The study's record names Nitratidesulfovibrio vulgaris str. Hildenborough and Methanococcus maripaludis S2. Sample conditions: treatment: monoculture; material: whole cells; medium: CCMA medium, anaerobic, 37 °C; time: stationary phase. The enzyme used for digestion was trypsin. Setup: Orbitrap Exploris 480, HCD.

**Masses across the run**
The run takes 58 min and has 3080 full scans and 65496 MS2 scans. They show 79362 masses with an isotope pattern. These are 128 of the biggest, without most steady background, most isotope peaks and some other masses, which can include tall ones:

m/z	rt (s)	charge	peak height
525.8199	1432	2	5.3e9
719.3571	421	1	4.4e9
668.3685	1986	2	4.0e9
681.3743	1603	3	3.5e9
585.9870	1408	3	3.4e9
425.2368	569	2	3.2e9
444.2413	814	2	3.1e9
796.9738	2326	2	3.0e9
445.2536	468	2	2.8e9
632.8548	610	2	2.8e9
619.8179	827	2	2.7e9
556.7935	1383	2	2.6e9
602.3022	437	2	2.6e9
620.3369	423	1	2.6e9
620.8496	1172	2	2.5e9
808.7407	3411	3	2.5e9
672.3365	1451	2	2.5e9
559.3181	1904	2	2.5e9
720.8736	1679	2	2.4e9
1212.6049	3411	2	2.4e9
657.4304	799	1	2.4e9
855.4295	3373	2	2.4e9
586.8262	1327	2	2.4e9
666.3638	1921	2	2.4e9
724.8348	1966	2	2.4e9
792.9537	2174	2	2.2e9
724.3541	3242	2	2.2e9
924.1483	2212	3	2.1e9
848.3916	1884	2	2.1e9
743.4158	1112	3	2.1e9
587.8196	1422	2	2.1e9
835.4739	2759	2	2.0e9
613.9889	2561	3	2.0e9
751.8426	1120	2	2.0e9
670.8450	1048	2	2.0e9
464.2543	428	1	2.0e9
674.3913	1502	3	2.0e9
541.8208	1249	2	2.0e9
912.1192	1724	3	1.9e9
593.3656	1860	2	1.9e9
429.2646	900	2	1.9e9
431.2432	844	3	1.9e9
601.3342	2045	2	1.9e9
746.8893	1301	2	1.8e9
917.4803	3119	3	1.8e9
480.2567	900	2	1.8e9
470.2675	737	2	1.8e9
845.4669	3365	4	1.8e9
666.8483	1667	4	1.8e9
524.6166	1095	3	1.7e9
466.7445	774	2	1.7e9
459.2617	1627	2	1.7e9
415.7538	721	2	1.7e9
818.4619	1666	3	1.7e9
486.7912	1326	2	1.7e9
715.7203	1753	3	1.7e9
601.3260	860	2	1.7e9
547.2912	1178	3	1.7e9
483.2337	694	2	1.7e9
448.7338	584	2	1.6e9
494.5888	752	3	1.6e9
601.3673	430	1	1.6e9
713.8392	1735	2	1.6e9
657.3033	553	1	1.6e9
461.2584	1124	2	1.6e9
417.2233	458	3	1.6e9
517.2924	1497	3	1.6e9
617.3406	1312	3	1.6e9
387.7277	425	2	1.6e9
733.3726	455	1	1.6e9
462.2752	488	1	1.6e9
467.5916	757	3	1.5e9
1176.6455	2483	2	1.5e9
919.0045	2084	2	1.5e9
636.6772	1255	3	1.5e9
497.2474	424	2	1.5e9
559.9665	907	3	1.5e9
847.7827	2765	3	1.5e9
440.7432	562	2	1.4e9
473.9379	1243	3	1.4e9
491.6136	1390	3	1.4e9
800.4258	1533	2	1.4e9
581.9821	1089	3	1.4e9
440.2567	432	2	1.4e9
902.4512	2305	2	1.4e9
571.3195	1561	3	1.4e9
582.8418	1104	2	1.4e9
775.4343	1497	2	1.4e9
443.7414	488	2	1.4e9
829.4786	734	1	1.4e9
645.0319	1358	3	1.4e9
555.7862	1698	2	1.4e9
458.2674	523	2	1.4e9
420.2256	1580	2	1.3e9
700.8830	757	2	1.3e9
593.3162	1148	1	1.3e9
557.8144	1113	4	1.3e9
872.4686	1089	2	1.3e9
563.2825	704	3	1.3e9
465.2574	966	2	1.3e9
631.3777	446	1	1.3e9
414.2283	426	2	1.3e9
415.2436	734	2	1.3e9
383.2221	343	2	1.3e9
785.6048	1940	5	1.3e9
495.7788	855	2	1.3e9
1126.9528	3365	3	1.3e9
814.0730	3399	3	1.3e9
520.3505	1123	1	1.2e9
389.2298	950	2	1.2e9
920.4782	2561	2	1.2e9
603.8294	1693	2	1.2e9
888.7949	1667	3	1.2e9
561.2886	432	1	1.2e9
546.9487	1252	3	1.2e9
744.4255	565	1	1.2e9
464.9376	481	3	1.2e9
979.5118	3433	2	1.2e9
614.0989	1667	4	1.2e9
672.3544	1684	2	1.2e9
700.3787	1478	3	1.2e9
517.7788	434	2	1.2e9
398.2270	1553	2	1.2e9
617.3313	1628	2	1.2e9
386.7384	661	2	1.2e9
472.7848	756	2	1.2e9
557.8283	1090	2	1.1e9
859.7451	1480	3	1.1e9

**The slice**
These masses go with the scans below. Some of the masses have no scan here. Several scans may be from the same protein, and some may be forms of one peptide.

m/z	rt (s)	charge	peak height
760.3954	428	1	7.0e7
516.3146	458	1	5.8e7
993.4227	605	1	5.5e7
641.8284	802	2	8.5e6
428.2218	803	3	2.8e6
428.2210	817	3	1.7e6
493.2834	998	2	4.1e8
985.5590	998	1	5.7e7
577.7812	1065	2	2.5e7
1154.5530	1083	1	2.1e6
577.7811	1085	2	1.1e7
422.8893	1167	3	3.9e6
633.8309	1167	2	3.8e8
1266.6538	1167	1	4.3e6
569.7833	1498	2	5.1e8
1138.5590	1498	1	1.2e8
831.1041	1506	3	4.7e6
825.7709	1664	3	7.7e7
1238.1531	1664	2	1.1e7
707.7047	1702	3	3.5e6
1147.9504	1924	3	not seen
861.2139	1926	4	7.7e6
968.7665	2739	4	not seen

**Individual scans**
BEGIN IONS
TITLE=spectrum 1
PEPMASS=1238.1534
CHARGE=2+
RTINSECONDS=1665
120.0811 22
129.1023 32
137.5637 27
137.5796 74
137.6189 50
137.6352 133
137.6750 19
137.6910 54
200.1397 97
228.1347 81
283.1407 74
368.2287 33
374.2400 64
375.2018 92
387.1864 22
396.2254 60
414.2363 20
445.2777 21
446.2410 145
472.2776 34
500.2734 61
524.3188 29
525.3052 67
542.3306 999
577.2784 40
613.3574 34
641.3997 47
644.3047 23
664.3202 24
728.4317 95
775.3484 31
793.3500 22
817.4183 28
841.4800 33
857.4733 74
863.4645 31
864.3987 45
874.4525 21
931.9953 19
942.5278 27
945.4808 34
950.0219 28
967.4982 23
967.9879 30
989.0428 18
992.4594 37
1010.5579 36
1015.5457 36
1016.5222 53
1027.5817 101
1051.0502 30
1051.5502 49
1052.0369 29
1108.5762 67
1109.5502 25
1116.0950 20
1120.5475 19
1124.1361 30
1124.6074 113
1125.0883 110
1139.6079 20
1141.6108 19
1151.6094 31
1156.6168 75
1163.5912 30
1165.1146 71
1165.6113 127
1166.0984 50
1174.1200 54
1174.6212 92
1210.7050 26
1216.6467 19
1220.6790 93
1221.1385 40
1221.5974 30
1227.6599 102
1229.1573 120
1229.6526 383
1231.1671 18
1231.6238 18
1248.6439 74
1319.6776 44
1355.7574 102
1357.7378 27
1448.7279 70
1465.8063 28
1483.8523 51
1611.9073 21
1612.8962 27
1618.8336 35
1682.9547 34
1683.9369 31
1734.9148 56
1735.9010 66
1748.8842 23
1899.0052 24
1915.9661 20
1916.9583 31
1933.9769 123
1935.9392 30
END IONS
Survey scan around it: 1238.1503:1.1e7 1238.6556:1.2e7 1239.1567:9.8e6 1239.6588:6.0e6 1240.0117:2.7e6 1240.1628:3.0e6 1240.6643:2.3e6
Candidate peptides:
1) NIFAMSEAQKKAEGIESVPANLK (99%)
Protein: Glutamine synthetase (glnA, O59648)
Peak annotations:
542.3306: y5
1229.6526: precursor-NH3++
446.2410: b4
1165.6113: b22++ isotope
1933.9769: b18
1229.1573: precursor-H2O++
1124.6074: y21++
1355.7574: y13
1227.6599: y12
1027.5817: y10
200.1397: a2
728.4317: y7
375.2018: b3
228.1347: b2
1156.6168: y11
283.1407: internal PAN
857.4733: y8
1248.6439: b11
1165.1146: b22++
1448.7279: b13
1108.5762: b21++
525.3052: y5-NH3
374.2400: y3
396.2254: internal PANL
1483.8523: y14
1051.5502: b20++
641.3997: y6
864.3987: b8
1319.6776: b12
577.2784: b5
992.4594: b9
1010.5579: y10-NH3
1015.5457: y19++
1618.8336: b15
1682.9547: y16
129.1023: y1-H2O
1916.9583: b18-NH3
775.3484: b7-H2O
1051.0502: y20++
950.0219: y18++
1899.0052: y18
664.3202: b6
967.4982: b18++
793.3500: b7
387.1864: internal GIES
120.0811: immonium F
1611.9073: y15
874.4525: b16++
445.2777: y4
1915.9661: b18-H2O
1139.6079: y11-NH3
1120.5475: b10
1231.6238: b11-NH3

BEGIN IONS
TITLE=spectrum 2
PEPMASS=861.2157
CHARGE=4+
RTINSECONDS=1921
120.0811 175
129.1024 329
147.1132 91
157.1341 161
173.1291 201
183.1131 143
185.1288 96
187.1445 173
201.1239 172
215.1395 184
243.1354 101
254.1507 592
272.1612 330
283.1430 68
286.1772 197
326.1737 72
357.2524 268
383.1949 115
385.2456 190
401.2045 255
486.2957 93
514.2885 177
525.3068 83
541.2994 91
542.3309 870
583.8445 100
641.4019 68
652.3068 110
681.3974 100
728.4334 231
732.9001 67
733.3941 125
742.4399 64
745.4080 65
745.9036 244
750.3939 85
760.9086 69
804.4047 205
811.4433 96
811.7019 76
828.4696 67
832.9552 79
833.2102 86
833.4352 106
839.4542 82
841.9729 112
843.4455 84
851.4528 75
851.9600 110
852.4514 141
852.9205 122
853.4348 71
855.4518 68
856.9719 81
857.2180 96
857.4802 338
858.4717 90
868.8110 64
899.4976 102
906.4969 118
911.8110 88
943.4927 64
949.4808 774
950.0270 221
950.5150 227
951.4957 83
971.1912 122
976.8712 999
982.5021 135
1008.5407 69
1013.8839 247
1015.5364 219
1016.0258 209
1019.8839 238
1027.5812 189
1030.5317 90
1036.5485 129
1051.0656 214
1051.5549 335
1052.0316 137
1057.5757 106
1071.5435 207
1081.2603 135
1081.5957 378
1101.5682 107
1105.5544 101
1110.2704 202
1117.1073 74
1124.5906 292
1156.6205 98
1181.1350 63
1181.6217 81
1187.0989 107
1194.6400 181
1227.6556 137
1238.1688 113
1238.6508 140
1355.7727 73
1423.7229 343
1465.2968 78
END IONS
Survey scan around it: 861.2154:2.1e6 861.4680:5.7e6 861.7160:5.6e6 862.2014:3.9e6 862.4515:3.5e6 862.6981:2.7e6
Against scan 1, this peptide measures about 966.54 Da heavier. The peaks in common include scan 1's y10, y11, y12, y13, y18++, y19++, y20++ and y21++.
Candidate peptides:
1) LSAIEPVEKNIFAMSEAQKKAEGIESVPANLK (99%)
Protein: Glutamine synthetase (glnA, O59648)
Peak annotations:
976.8712: y27+++
542.3309: y5
254.1507: b3-H2O
1081.5957: b10
857.4802: y8
272.1612: b3
129.1024: y1-H2O
1124.5906: y21++
357.2524: a4
401.2045: internal SAIE
1019.8839: y28+++
728.4334: y7
950.5150: b9-NH3
950.0270: y18++
1015.5364: y19++
1051.0656: y20++
1110.2704: y31+++
173.1291: a2
385.2456: b4
1027.5812: y10
215.1395: internal IE-CO
514.2885: b5
120.0811: immonium F
201.1239: b2
157.1341: internal AI-CO
183.1131: b2-H2O
1227.6556: y12
1081.2603: y30+++
906.4969: y17++
1238.1688: y23++
841.9729: y16++
1057.5757: y29+++
243.1354: internal IE
681.3974: internal PVEKNI
1156.6205: y11
857.2180: precursor-NH3++++ isotope
185.1288: internal AI
486.2957: a5
147.1132: y1
541.2994: b10++
525.3068: y5-NH3
839.4542: b8
856.9719: precursor-NH3++++
1355.7727: y13
326.1737: internal EPV
283.1430: internal PAN
641.4019: y6
742.4399: y14++
1181.1350: y22++

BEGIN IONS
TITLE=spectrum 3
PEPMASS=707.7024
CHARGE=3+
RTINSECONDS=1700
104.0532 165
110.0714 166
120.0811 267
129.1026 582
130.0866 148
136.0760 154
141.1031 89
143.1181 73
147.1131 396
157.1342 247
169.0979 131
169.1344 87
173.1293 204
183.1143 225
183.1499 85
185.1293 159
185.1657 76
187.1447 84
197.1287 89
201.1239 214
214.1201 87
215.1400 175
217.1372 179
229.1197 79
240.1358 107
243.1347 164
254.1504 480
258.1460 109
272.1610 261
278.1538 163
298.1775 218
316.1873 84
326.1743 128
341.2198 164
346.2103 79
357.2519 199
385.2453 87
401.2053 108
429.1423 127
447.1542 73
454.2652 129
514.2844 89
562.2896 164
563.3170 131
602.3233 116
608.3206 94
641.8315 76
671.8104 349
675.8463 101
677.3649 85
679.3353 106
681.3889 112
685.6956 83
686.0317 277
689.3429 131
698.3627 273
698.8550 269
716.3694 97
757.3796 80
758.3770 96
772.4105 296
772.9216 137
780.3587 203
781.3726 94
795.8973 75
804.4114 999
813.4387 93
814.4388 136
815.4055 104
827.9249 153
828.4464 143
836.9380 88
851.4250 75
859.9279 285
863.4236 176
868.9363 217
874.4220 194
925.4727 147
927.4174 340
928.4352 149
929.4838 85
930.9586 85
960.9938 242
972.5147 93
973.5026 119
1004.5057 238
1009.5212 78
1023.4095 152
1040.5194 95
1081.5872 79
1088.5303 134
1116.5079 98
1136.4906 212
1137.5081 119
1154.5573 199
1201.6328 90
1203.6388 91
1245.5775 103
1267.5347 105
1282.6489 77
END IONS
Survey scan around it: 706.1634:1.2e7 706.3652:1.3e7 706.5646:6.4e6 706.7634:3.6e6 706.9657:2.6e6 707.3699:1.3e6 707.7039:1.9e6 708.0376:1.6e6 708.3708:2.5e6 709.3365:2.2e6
Against scan 2, this peptide measures about 1320.75 Da lighter. Recurring here: scan 2's b2, b3, b4, b5, b10 and y1.
Candidate peptides:
1) LSAIEPVEKNIFAM(ox)SEAQK (99%)
Protein: Glutamine synthetase (glnA, O59648)
Peak annotations:
804.4114: y14++
129.1026: y1-H2O
254.1504: b3-H2O
147.1131: y1
927.4174: y8
772.4105: y14-CH4SO++
859.9279: y15-H2O++
120.0811: immonium F
272.1610: b3
960.9938: y17++
1004.5057: y18++
183.1143: b2-H2O
868.9363: y15++
201.1239: b2
173.1293: a2
780.3587: y7
357.2519: a4
1154.5573: y10
863.4236: y8-CH4SO
104.0532: immonium M
562.2896: y5
130.0866: y1-NH3
925.4727: y16++
454.2652: internal PVEK
326.1743: internal EPV
258.1460: y2-NH3
401.2053: internal SAIE
815.4055: b15-NH3++
1040.5194: y9
972.5147: y18-CH4SO++
514.2844: b5
836.9380: y15-CH4SO++
385.2453: b4
1081.5872: b10
346.2103: y3
229.1197: y4-H2O++
1282.6489: y11
641.8315: y11++
795.8973: y14-NH3++

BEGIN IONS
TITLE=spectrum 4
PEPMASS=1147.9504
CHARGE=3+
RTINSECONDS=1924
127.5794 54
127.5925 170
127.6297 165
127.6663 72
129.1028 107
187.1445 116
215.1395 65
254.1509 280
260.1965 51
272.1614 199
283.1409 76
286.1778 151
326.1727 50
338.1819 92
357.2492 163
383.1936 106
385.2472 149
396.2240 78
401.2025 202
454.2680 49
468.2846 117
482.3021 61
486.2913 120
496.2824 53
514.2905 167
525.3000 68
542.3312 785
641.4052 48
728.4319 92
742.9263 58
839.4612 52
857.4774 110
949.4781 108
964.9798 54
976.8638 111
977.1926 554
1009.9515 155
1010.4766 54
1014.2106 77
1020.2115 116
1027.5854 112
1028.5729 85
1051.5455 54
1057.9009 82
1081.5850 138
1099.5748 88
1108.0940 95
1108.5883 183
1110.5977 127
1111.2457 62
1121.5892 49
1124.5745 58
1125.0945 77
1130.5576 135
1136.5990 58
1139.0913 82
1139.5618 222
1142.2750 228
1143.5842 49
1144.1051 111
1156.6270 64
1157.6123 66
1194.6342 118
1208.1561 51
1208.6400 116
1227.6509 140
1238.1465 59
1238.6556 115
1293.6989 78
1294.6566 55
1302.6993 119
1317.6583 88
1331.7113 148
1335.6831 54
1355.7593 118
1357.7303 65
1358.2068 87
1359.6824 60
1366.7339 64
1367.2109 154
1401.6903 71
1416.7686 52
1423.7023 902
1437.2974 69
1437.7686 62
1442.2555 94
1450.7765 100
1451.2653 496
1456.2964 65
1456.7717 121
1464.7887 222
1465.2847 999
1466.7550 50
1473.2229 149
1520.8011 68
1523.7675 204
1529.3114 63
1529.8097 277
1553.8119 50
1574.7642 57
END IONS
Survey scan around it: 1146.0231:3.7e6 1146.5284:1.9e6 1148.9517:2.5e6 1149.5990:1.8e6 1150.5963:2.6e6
The same neutral mass as scan 2, at another charge and at about the same time. Recurring here: scan 2's y7, y8, y10, y11, y12, y13, y21++ and y23++.
Candidate peptides:
1) LSAIEPVEKNIFAMSEAQKKAEGIESVPANLK (99%)
Protein: Glutamine synthetase (glnA, O59648)
Peak annotations:
542.3312: y5
254.1509: b3-H2O
1142.2750: precursor-NH3+++
1464.7887: y27++
401.2025: internal SAIE
272.1614: b3
1108.5883: b20++ isotope
514.2905: b5
357.2492: a4
385.2472: b4
1227.6509: y12
1081.5850: b10
486.2913: a5
1355.7593: y13
1238.6556: y23++ isotope
1027.5854: y10
857.4774: y8
129.1028: y1-H2O
1450.7765: b27++
1108.0940: b20++
1442.2555: b27-NH3++
728.4319: y7
1099.5748: b20-NH3++
1358.2068: y25-NH3++
396.2240: internal PANL
1293.6989: y24-NH3++
283.1409: internal PAN
525.3000: y5-NH3
1520.8011: y28-NH3++
1357.7303: b25++
1456.2964: y27-NH3++
1156.6270: y11
1366.7339: y25++
1529.3114: y28++
1238.1465: y23++
1124.5745: y21++
496.2824: b5-H2O
839.4612: b8
260.1965: y2
1208.1561: b22++
326.1727: internal EPV
454.2680: internal PVEK
641.4052: y6

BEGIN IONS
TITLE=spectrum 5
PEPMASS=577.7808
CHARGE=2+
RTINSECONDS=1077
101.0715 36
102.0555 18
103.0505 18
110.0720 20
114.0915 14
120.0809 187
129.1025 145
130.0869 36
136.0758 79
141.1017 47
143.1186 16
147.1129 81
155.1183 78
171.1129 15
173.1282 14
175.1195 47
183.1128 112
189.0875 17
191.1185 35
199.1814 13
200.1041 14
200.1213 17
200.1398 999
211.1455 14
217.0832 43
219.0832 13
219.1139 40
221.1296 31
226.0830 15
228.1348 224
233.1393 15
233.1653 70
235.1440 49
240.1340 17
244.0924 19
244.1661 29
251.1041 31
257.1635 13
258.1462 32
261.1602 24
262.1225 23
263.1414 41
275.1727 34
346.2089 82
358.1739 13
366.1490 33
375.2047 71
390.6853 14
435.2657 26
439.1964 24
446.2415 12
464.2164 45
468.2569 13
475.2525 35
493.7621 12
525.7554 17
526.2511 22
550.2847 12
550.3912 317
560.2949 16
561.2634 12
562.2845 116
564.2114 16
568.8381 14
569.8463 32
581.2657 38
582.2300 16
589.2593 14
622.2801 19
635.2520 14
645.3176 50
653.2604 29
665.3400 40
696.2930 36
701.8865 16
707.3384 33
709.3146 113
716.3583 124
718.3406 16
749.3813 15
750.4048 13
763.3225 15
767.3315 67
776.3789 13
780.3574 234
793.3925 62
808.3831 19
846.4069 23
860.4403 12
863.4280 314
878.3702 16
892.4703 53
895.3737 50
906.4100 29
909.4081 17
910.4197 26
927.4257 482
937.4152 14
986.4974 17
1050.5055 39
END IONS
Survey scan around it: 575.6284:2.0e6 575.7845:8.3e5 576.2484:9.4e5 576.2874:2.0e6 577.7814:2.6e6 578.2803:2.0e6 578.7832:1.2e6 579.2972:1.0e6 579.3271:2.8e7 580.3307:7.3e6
Against scan 3, this peptide measures about 966.54 Da lighter. Recurring here: that scan's y1, y3, y5, y7 and y8.
Candidate peptides:
1) NIFAM(ox)SEAQK (99%)
Protein: Glutamine synthetase (glnA, O59648)
Peak annotations:
200.1398: a2
927.4257: y8
863.4280: y8-CH4SO
780.3574: y7
228.1348: b2
120.0809: immonium F
129.1025: y1-H2O
716.3583: y7-CH4SO
562.2845: y5
709.3146: y6
346.2089: y3
147.1129: y1
375.2047: b3
233.1653: internal IF-CO
645.3176: y6-CH4SO
464.2164: y8++
217.0832: internal SE
219.1139: internal FA
130.0869: y1-NH3
101.0715: immonium Q
475.2525: y4
191.1185: internal FA-CO
275.1727: y2
366.1490: internal FAM(ox)
258.1462: y2-NH3
261.1602: internal IF
102.0555: immonium E
189.0875: internal SE-CO
909.4081: y8-H2O
390.6853: y7++
200.1041: internal AQ
257.1635: y2-H2O
358.1739: b3-NH3
446.2415: b4

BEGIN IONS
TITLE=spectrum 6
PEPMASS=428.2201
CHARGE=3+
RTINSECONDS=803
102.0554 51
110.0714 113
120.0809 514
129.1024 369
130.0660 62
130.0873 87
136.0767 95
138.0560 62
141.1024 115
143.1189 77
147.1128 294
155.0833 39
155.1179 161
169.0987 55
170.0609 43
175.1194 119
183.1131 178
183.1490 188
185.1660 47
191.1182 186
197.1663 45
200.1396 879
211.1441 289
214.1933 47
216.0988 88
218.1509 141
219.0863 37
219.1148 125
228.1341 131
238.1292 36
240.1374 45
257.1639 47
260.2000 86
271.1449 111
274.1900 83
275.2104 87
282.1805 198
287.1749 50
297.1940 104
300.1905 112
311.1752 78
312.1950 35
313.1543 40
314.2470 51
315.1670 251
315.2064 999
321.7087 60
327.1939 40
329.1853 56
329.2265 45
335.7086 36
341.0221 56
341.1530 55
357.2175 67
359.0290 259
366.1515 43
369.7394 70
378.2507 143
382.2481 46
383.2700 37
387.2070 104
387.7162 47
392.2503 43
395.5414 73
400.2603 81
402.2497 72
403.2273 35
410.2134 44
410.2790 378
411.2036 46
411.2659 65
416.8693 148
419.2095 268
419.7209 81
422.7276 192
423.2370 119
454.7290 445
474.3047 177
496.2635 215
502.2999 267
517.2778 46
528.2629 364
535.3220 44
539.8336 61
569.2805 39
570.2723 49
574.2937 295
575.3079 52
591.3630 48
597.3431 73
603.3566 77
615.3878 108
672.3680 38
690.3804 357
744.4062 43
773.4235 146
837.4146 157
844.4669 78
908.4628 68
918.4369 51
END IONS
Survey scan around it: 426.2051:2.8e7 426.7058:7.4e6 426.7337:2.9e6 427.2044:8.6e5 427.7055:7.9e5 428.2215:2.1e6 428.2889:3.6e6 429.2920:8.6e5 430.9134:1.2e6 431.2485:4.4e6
Compared with scan 5, this peptide measures about 128.09 Da heavier. Shared peaks include scan 5's b2 and y1. Moved by the same mass, divided by the ion's charge: that scan's y3 to 474.3047 (y4 here), y5 to 690.3804 (y6 here), y6 to 837.4146 (y7 here), y7 to 908.4628 (y8 here), y7++ to 454.7290 (y8++ here).
Candidate peptides:
1) NIFAM(ox)SEAQKK (99%)
Protein: Glutamine synthetase (glnA, O59648)
Peak annotations:
200.1396: a2
120.0809: immonium F
454.7290: y8++
129.1024: y1-H2O
528.2629: y9++
690.3804: y6
147.1128: y1
419.2095: y7++
496.2635: y9-CH4SO++
422.7276: y8-CH4SO++
474.3047: y4
837.4146: y7
228.1341: b2
275.2104: y2
130.0873: y1-NH3
908.4628: y8
102.0554: immonium E
366.1515: internal FAM(ox)
672.3680: y6-H2O

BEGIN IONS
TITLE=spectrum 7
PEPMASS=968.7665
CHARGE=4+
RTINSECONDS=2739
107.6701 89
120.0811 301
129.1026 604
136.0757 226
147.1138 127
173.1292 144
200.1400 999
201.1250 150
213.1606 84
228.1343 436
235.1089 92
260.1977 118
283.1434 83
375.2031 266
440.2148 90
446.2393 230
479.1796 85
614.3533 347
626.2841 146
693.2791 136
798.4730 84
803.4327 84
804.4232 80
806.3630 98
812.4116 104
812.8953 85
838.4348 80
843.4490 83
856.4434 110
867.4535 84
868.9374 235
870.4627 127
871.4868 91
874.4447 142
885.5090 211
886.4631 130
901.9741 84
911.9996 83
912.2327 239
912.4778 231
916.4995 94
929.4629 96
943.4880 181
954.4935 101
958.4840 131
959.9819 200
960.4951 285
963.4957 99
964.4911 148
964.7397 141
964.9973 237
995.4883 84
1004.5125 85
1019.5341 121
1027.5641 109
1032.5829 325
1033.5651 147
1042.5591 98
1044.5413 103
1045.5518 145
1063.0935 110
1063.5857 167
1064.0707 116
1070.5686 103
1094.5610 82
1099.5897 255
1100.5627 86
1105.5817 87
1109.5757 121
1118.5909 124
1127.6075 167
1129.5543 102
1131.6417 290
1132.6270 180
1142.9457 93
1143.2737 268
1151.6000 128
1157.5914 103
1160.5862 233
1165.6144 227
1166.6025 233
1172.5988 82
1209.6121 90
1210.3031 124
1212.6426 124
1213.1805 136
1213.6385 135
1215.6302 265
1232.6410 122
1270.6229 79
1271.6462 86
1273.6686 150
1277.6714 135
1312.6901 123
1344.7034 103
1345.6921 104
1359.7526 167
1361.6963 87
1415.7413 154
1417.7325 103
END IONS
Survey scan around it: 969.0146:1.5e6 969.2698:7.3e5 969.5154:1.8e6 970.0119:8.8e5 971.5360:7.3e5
Against scan 1, this peptide measures about 1396.74 Da heavier. Recurring here: that scan's b2, b3, b4 and b16++.
Candidate peptides:
1) NIFAMSEAQKKAEGIESVPANLKAALDELENNSVLK (90%)
Protein: Glutamine synthetase (glnA, O59648)
Peak annotations:
200.1400: a2
129.1026: y1-H2O
228.1343: b2
120.0811: immonium F
1143.2737: y32+++ isotope
375.2031: b3
1215.6302: y34+++
964.9973: precursor-NH3++++ 2nd isotope
1166.6025: y33+++
1160.5862: y10
446.2393: b4
1127.6075: y21++
1063.5857: y20++ isotope
1415.7413: y13
1273.6686: y11
964.4911: precursor-NH3++++
1045.5518: y9
874.4447: b16++
964.7397: precursor-NH3++++ isotope
958.4840: b18-H2O++
147.1138: y1
1118.5909: y21-H2O++
1212.6426: y23++
1312.6901: y25++
260.1977: y2
1063.0935: y20++
1344.7034: y12
916.4995: y8
1142.9457: y32+++
803.4327: y7
843.4490: b24+++
283.1434: internal PAN
Apparently also in the isolation window: AYEDVDIVFSALPADLAK, 2+, precursor 969.00. Ions: b2 235.1089, b4 479.1796, y6 614.3533, b6 693.2791, y8 798.4730, b7 806.3630, y9 885.5090, y11 1131.6417, y13 1359.7526

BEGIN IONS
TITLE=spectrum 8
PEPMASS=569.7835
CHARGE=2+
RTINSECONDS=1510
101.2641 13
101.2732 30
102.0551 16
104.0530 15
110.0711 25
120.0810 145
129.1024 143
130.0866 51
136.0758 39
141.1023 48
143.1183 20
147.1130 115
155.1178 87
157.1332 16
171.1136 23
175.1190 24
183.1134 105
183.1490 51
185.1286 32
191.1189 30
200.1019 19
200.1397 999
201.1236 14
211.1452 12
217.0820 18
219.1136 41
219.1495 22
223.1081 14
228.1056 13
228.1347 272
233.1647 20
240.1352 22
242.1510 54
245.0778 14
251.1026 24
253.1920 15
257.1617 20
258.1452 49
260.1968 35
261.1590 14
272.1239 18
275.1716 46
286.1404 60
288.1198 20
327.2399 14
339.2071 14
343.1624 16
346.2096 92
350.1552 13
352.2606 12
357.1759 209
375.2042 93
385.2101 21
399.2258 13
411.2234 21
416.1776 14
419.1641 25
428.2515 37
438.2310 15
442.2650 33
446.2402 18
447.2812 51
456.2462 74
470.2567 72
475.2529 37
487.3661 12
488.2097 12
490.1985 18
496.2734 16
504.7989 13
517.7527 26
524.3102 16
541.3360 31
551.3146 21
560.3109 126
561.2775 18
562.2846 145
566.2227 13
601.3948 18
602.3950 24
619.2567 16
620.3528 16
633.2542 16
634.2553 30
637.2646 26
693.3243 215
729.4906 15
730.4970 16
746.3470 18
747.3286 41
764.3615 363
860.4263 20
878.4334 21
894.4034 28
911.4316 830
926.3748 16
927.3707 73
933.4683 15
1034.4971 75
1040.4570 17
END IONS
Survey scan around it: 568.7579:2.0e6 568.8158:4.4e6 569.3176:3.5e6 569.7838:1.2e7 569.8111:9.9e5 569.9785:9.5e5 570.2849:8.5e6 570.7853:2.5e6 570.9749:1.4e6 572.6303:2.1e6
Compared with scan 5, the neutral mass is about 15.99 Da lighter. Shared peaks include scan 5's b2, b3, b4, y1, y2, y3, y4 and y5. Shifted by that mass: scan 5's y6 to 693.3243, y7 to 764.3615, y8 to 911.4316.
Candidate peptides:
1) NIFAMSEAQK (99%)
Protein: Glutamine synthetase (glnA, O59648)
Peak annotations:
200.1397: a2
911.4316: y8
764.3615: y7
228.1347: b2
693.3243: y6
120.0810: immonium F
562.2846: y5
129.1024: y1-H2O
147.1130: y1
375.2042: b3
346.2096: y3
130.0866: y1-NH3
258.1452: y2-NH3
275.1716: y2
747.3286: y7-NH3
219.1136: internal FA
475.2529: y4
191.1189: internal FA-CO
894.4034: y8-NH3
257.1617: y2-H2O
288.1198: internal SEA
233.1647: internal IF-CO
200.1019: internal AQ
446.2402: b4
217.0820: internal SE
746.3470: y7-H2O
102.0551: immonium E
104.0530: immonium M
416.1776: internal SEAQ
261.1590: internal IF
350.1552: internal FAM

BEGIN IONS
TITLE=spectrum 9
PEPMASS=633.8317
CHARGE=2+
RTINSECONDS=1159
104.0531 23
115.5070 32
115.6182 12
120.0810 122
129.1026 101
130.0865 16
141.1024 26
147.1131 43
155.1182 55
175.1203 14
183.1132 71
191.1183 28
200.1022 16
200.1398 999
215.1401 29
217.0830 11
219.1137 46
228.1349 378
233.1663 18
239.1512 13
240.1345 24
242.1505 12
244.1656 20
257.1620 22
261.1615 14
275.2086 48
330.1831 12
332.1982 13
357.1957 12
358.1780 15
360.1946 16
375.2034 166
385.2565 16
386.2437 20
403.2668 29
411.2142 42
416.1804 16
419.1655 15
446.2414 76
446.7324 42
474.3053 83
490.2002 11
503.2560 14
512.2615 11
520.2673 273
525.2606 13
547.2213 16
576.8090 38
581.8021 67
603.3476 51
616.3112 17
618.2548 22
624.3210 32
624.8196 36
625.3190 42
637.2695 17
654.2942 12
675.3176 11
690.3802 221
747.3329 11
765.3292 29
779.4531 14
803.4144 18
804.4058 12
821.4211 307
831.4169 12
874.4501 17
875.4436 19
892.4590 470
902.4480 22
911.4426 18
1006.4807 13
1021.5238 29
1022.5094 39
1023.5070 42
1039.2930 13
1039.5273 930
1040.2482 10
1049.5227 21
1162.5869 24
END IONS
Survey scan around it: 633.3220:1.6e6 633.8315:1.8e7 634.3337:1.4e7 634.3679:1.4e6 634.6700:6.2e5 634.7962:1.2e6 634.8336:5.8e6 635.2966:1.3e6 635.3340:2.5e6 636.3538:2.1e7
Compared with scan 6, the neutral mass is about 15.99 Da lighter. The peaks in common include that scan's b2, y1, y2, y4 and y6. Shifted by that mass, divided by the ion's charge: scan 6's y7 to 821.4211, y7++ to 411.2142, y8 to 892.4590, y8++ to 446.7324, y9++ to 520.2673.
Candidate peptides:
1) NIFAMSEAQKK (99%)
Protein: Glutamine synthetase (glnA, O59648)
Peak annotations:
200.1398: a2
1039.5273: y9
892.4590: y8
228.1349: b2
821.4211: y7
520.2673: y9++
690.3802: y6
375.2034: b3
120.0810: immonium F
129.1026: y1-H2O
474.3053: y4
446.2414: b4
603.3476: y5
275.2086: y2
219.1137: internal FA
147.1131: y1
625.3190: precursor-NH3++
1023.5070: y9-NH3 isotope
411.2142: y7++
446.7324: y8++
1022.5094: y9-NH3
576.8090: y10++
624.8196: precursor-H2O++
403.2668: y3
1021.5238: y9-H2O
191.1183: internal FA-CO
104.0531: immonium M
257.1620: internal QK
386.2437: y3-NH3
233.1663: internal IF-CO
803.4144: y7-H2O
874.4501: y8-H2O
385.2565: y3-H2O
416.1804: internal SEAQ
200.1022: internal AQ
130.0865: y1-NH3
358.1780: b3-NH3
261.1615: internal IF
332.1982: internal IFA
357.1957: b3-H2O
217.0830: internal SE

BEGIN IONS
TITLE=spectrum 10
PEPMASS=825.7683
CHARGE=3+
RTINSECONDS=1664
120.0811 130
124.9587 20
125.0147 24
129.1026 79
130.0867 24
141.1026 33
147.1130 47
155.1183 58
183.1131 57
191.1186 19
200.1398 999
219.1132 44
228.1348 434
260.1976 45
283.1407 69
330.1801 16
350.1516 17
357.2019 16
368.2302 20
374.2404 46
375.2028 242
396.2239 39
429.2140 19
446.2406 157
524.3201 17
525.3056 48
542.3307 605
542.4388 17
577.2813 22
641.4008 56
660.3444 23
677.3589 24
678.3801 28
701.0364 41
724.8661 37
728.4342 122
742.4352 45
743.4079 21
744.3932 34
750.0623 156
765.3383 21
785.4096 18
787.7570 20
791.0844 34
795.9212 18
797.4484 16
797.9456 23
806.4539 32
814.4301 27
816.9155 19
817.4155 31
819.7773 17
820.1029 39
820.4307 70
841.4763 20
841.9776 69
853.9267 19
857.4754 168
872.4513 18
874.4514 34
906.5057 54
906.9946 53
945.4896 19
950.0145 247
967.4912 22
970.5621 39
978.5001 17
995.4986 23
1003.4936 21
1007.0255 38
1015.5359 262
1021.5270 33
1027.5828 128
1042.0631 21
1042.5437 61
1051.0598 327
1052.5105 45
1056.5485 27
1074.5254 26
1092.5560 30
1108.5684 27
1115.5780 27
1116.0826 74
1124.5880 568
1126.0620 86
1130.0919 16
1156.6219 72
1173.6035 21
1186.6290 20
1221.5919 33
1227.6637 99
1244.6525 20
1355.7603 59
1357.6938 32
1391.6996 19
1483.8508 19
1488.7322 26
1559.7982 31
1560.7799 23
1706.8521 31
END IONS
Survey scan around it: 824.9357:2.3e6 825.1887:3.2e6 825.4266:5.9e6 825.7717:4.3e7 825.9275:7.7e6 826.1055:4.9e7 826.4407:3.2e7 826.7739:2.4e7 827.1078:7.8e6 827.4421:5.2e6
The same neutral mass as scan 1, in a different charge state and at about the same time. The peaks in common include scan 1's y11, y12, y13, y14, y18++, y19++, y20++ and y21++.
Candidate peptides:
1) NIFAMSEAQKKAEGIESVPANLK (99%)
Protein: Glutamine synthetase (glnA, O59648)
Peak annotations:
200.1398: a2
542.3307: y5
1124.5880: y21++
228.1348: b2
1051.0598: y20++
1015.5359: y19++
950.0145: y18++
375.2028: b3
857.4754: y8
446.2406: b4
750.0623: y21+++
120.0811: immonium F
1027.5828: y10
728.4342: y7
1227.6637: y12
129.1026: y1-H2O
1116.0826: y21-NH3++
1156.6219: y11
820.4307: precursor-NH3+++ isotope
841.9776: y16++
283.1407: internal PAN
1355.7603: y13
641.4008: y6
906.5057: y17++
525.3056: y5-NH3
147.1130: y1
374.2404: y3
742.4352: y14++
260.1976: y2
219.1132: internal FA
701.0364: y20+++
820.1029: precursor-NH3+++
396.2239: internal PANL
970.5621: y9
724.8661: b13++
806.4539: y15++
678.3801: y13++
1108.5684: b21++
1115.5780: y21-H2O++
1488.7322: b14-NH3
130.0867: y1-NH3
797.9456: y15-NH3++
660.3444: b12++
577.2813: b5
967.4912: b18++
787.7570: y22+++
429.2140: b4-NH3
191.1186: internal FA-CO
1483.8508: y14
350.1516: internal FAM
797.4484: y15-H2O++

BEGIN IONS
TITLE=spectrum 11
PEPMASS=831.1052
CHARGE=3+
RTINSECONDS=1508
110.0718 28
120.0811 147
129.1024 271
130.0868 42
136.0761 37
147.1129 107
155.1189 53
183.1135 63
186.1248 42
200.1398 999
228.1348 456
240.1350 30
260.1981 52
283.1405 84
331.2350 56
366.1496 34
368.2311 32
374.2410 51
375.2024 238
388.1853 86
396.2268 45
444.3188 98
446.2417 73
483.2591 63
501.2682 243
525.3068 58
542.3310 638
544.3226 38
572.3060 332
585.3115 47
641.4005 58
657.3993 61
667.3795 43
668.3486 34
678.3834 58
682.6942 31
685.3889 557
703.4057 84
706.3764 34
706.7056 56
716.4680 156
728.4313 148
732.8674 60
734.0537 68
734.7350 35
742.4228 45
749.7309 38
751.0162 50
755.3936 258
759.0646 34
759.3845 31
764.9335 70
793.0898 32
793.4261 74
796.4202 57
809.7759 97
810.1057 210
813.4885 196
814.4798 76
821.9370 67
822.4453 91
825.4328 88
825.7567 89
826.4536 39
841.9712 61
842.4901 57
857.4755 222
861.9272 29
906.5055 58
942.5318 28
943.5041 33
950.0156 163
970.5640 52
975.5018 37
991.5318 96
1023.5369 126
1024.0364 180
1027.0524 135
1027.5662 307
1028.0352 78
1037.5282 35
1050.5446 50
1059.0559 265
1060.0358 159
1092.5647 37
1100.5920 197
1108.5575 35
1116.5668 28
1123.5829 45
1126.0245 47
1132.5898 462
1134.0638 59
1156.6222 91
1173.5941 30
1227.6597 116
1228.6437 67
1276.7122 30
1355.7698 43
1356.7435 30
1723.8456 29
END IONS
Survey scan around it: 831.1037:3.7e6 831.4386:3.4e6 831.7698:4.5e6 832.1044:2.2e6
Against scan 1, this peptide measures about 16.00 Da heavier. Shared peaks include scan 1's y6, y7, y8, y10, y11, y12, y13 and y18++. Shifted by that mass, divided by the ion's charge: scan 1's b18++ to 975.5018, b21++ to 1116.5668, y19++ to 1023.5369, y20++ to 1059.0559, y21++ to 1132.5898.
Candidate peptides:
1) NIFAM(ox)SEAQKKAEGIESVPANLK (99%)
Protein: Glutamine synthetase (glnA, O59648)
Peak annotations:
200.1398: a2
542.3310: y5
1132.5898: y21++
228.1348: b2
1027.5662: y10
129.1024: y1-H2O
1059.0559: y20++
755.3936: y21+++
375.2024: b3
857.4755: y8
810.1057: precursor-CH4SO+++ isotope
1100.5920: y21-CH4SO++
1024.0364: y19++ isotope
950.0156: y18++
728.4313: y7
120.0811: immonium F
1027.0524: y20-CH4SO++
1023.5369: y19++
1227.6597: y12
147.1129: y1
809.7759: precursor-CH4SO+++
991.5318: y19-CH4SO++
1156.6222: y11
825.4328: precursor-NH3+++
283.1405: internal PAN
793.4261: y22+++ isotope
446.2417: b4
841.9712: y16++
732.8674: b13++
906.5055: y17++
641.4005: y6
678.3834: y13++
525.3068: y5-NH3
970.5640: y9
260.1981: y2
374.2410: y3
1050.5446: b20-H2O++
1123.5829: y21-H2O++
742.4228: y14++
396.2268: internal PANL
1355.7698: y13
130.0868: y1-NH3
975.5018: b18++
366.1496: internal FAM(ox)
668.3486: b12++
793.0898: y22+++
1116.5668: b21++

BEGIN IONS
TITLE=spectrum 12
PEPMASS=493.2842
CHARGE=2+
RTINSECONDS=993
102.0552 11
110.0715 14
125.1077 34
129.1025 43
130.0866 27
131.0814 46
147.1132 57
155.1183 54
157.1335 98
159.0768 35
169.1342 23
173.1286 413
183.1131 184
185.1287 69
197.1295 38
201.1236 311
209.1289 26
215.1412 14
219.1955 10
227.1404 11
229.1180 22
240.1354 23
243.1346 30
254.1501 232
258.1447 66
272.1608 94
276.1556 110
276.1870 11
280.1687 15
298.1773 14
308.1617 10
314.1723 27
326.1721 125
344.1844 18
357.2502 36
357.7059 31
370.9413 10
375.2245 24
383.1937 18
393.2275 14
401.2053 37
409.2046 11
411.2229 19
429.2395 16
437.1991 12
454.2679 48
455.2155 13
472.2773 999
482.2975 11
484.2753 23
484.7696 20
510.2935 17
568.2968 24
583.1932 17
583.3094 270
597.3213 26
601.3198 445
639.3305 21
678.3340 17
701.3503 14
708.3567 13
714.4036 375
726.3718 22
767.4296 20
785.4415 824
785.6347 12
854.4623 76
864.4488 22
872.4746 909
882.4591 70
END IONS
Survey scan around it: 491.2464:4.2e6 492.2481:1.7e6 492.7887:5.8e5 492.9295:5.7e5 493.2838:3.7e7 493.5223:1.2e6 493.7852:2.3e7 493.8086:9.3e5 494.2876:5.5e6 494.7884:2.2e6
Against scan 2, the neutral mass is about 2456.28 Da lighter. Recurring here: that scan's b2, b3 and y1.
Candidate peptides:
1) LSAIEPVEK (99%)
Protein: Glutamine synthetase (glnA, O59648)
Peak annotations:
472.2773: y4
872.4746: y8
785.4415: y7
601.3198: y5
173.1286: a2
714.4036: y6
201.1236: b2
583.3094: y5-H2O
254.1501: b3-H2O
183.1131: b2-H2O
326.1721: internal EPV
276.1556: y2
157.1335: internal AI-CO
272.1608: b3
854.4623: y8-H2O
185.1287: internal AI
258.1447: y2-H2O
147.1132: y1
454.2679: y4-H2O
131.0814: internal SA-CO
129.1025: y1-H2O
197.1295: internal PV
401.2053: internal SAIE
159.0768: internal SA
357.7059: y6++
243.1346: internal IE
314.1723: internal AIE
130.0866: y1-NH3
375.2245: y3
484.2753: precursor-H2O++
169.1342: internal PV-CO
229.1180: internal VE
767.4296: y7-H2O
484.7696: precursor-NH3++
411.2229: internal AIEP
393.2275: y7++
215.1412: internal IE-CO
455.2155: internal EPVE
102.0552: immonium E
308.1617: internal EPV-H2O

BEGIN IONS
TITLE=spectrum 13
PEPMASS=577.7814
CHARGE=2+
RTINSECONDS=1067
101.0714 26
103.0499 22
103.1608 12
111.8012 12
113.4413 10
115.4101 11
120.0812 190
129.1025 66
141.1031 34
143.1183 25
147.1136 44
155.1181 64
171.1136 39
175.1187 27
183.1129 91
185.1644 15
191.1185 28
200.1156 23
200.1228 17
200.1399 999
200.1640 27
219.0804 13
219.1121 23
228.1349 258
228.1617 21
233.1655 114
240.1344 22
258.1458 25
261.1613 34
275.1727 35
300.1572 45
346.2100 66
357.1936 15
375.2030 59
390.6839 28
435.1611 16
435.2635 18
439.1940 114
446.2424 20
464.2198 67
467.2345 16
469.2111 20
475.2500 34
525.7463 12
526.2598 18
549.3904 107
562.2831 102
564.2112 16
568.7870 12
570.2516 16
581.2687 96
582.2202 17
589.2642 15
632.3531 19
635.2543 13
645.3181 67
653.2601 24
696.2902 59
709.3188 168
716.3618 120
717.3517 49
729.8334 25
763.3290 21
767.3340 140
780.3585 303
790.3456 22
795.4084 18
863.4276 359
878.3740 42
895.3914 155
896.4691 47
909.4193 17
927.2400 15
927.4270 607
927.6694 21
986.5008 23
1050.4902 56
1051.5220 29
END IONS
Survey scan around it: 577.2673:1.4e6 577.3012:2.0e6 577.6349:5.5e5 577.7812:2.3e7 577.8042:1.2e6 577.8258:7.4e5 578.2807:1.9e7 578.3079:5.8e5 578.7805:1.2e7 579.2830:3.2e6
The same precursor as scan 5 and at about the same time. Shared peaks include that scan's y3, y4, y5, y6, y7, y7++, y8 and y8++.
Candidate peptides:
1) NIFAM(ox)SEAQK (99%)
Protein: Glutamine synthetase (glnA, O59648)
Peak annotations:
200.1399: a2
927.4270: y8
863.4276: y8-CH4SO
780.3585: y7
228.1349: b2
120.0812: immonium F
709.3188: y6
716.3618: y7-CH4SO
233.1655: internal IF-CO
562.2831: y5
645.3181: y6-CH4SO
464.2198: y8++
346.2100: y3
129.1025: y1-H2O
375.2030: b3
147.1136: y1
275.1727: y2
261.1613: internal IF
475.2500: y4
191.1185: internal FA-CO
390.6839: y7++
101.0714: immonium Q
258.1458: y2-NH3
219.1121: internal FA
763.3290: y7-NH3
446.2424: b4
909.4193: y8-H2O
357.1936: b3-H2O
219.0804: internal AM(ox)

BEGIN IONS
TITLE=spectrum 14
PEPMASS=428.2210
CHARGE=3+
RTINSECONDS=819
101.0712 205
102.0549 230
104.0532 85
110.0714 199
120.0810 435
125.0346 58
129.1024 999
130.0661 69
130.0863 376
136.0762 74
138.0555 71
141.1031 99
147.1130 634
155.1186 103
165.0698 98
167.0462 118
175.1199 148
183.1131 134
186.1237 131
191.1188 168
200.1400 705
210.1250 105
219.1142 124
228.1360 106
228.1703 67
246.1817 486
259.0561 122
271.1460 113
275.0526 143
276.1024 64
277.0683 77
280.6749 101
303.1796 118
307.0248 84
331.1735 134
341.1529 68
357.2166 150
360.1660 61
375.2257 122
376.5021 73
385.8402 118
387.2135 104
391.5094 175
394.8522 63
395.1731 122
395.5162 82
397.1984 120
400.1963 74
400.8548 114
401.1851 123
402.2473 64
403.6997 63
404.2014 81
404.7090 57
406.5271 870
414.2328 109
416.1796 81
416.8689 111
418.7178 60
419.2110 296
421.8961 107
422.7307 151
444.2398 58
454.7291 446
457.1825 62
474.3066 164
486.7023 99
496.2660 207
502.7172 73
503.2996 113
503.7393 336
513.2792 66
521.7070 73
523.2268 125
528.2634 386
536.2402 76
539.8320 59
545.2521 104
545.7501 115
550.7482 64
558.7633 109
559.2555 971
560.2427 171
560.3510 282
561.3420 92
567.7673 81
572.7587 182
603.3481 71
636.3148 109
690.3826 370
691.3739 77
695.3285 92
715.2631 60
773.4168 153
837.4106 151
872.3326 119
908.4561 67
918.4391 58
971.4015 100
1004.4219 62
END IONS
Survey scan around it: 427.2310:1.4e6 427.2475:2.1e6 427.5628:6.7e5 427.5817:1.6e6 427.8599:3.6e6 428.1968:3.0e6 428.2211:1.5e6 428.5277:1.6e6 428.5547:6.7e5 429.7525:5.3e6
The same precursor as scan 6 and at about the same time. Recurring here: scan 6's y1, y4, y6, y7, y7++, y8, y8++ and y9++.
Candidate peptides:
1) NIFAM(ox)SEAQKK (99%)
Protein: Glutamine synthetase (glnA, O59648)
Peak annotations:
129.1024: y1-H2O
200.1400: a2
147.1130: y1
454.7291: y8++
120.0810: immonium F
528.2634: y9++
130.0863: y1-NH3
690.3826: y6
419.2110: y7++
102.0549: immonium E
496.2660: y9-CH4SO++
101.0712: immonium Q
474.3066: y4
773.4168: y7-CH4SO
422.7307: y8-CH4SO++
837.4106: y7
228.1360: b2
210.1250: b2-H2O
387.2135: y7-CH4SO++
104.0532: immonium M
416.1796: internal SEAQ
603.3481: y5
908.4561: y8

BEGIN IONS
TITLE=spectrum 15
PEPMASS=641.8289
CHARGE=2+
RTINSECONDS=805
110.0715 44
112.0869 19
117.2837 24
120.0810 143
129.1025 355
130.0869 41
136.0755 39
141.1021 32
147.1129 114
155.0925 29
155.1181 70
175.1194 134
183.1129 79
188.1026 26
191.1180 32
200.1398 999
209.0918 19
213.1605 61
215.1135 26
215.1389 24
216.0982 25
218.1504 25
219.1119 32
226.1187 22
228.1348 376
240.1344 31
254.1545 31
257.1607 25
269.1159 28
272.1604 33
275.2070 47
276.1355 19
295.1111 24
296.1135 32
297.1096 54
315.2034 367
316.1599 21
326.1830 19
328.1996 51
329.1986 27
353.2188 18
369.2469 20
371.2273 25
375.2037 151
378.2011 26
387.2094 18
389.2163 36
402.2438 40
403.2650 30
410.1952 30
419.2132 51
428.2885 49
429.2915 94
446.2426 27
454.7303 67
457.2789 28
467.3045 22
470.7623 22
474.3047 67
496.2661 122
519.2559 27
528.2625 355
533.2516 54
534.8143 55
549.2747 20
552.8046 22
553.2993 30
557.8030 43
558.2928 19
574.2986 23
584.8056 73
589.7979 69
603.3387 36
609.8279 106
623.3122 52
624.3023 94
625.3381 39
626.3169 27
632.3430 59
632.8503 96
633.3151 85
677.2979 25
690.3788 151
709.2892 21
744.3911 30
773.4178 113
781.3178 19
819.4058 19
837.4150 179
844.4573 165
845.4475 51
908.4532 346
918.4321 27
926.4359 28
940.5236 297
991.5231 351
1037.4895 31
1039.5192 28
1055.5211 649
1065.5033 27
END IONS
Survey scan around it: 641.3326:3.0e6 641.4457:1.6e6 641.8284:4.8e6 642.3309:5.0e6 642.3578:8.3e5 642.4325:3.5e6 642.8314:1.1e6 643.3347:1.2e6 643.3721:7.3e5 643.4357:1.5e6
The same neutral mass as scan 14, in a different charge state and at about the same time. Recurring here: that scan's y1, y4, y6, y7, y7++, y8, y8++ and y9++.
Candidate peptides:
1) NIFAM(ox)SEAQKK (99%)
Protein: Glutamine synthetase (glnA, O59648)
Peak annotations:
200.1398: a2
1055.5211: y9
228.1348: b2
129.1025: y1-H2O
528.2625: y9++
991.5231: y9-CH4SO
908.4532: y8
837.4150: y7
844.4573: y8-CH4SO
690.3788: y6
375.2037: b3
120.0810: immonium F
496.2661: y9-CH4SO++
147.1129: y1
773.4178: y7-CH4SO
609.8279: precursor-CH4SO++
633.3151: precursor-NH3++
584.8056: y10++
474.3047: y4
454.7303: y8++
419.2132: y7++
328.1996: internal AQK
275.2070: y2
130.0869: y1-NH3
191.1180: internal FA-CO
219.1119: internal FA
403.2650: y3
457.2789: y4-NH3
446.2426: b4
519.2559: y9-H2O++
257.1607: internal QK
552.8046: y10-CH4SO++
819.4058: y7-H2O
387.2094: y7-CH4SO++

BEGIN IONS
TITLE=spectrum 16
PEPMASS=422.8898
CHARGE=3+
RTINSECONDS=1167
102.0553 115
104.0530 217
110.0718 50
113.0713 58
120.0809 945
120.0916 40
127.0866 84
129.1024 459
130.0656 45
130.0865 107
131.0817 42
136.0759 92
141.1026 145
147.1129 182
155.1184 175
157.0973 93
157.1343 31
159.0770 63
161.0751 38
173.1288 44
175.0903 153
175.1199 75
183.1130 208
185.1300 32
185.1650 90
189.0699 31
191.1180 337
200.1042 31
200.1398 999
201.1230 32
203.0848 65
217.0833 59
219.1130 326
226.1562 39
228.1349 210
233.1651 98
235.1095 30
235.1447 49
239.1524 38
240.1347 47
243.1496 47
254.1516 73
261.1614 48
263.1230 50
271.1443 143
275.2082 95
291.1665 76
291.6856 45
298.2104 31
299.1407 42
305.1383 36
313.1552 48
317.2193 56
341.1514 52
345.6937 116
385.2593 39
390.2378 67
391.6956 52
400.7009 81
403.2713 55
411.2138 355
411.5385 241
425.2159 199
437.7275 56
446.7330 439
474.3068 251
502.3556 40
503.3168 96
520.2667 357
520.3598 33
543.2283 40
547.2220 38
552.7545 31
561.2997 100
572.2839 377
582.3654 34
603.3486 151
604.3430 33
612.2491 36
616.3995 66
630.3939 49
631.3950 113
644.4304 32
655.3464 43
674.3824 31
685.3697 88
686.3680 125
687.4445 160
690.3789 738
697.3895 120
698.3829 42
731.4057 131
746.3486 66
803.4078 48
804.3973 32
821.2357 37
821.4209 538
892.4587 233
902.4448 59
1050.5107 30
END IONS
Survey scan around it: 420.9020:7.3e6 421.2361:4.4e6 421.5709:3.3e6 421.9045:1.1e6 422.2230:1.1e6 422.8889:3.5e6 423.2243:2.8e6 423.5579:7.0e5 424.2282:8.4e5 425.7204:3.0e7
Same neutral mass as scan 9, in a different charge state and at about the same time. Recurring here: scan 9's y4, y5, y6, y7, y7++, y8, y8++ and y9++.
Candidate peptides:
1) NIFAMSEAQKK (99%)
Protein: Glutamine synthetase (glnA, O59648)
Peak annotations:
200.1398: a2
120.0809: immonium F
690.3789: y6
821.4209: y7
129.1024: y1-H2O
446.7330: y8++
520.2667: y9++
411.2138: y7++
191.1180: internal FA-CO
219.1130: internal FA
474.3068: y4
892.4587: y8
104.0530: immonium M
228.1349: b2
147.1129: y1
175.0903: internal AM-CO
603.3486: y5
345.6937: y6++
102.0553: immonium E
130.0865: y1-NH3
233.1651: internal IF-CO
275.2082: y2
203.0848: internal AM
217.0833: internal SE
437.7275: y8-H2O++
403.2713: y3
803.4078: y7-H2O
261.1614: internal IF
385.2593: y3-H2O
804.3973: y7-NH3
200.1042: internal AQ

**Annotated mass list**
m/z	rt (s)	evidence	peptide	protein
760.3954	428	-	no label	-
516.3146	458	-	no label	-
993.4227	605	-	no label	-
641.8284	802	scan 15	NIFAM(ox)SEAQKK	glnA
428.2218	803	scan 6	NIFAM(ox)SEAQKK	glnA
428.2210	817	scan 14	NIFAM(ox)SEAQKK	glnA
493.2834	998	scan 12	LSAIEPVEK	glnA
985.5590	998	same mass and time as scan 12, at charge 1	LSAIEPVEK	glnA
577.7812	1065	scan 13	NIFAM(ox)SEAQK	glnA
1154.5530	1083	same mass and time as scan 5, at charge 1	NIFAM(ox)SEAQK	glnA
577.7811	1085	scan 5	NIFAM(ox)SEAQK	glnA
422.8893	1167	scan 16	NIFAMSEAQKK	glnA
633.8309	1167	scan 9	NIFAMSEAQKK	glnA
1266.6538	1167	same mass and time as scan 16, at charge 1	NIFAMSEAQKK	glnA
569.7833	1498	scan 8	NIFAMSEAQK	glnA
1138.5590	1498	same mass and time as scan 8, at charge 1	NIFAMSEAQK	glnA
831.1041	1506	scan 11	NIFAM(ox)SEAQKKAEGIESVPANLK	glnA
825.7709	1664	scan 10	NIFAMSEAQKKAEGIESVPANLK	glnA
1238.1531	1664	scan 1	NIFAMSEAQKKAEGIESVPANLK	glnA
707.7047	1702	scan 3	LSAIEPVEKNIFAM(ox)SEAQK	glnA
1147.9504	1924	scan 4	LSAIEPVEKNIFAMSEAQKKAEGIESVPANLK	glnA
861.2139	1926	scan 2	LSAIEPVEKNIFAMSEAQKKAEGIESVPANLK	glnA
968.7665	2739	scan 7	NIFAMSEAQKKAEGIESVPANLKAALDELENNSVLK	glnA

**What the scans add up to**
- Scans 1, 2, 3, 4, 5, 6, 7, 8, 9, 10, 11, 12, 13, 14, 15 and 16: 7 peptides of Glutamine synthetase (glnA, O59648). These scans cover residues 365-409 of its 446 residues.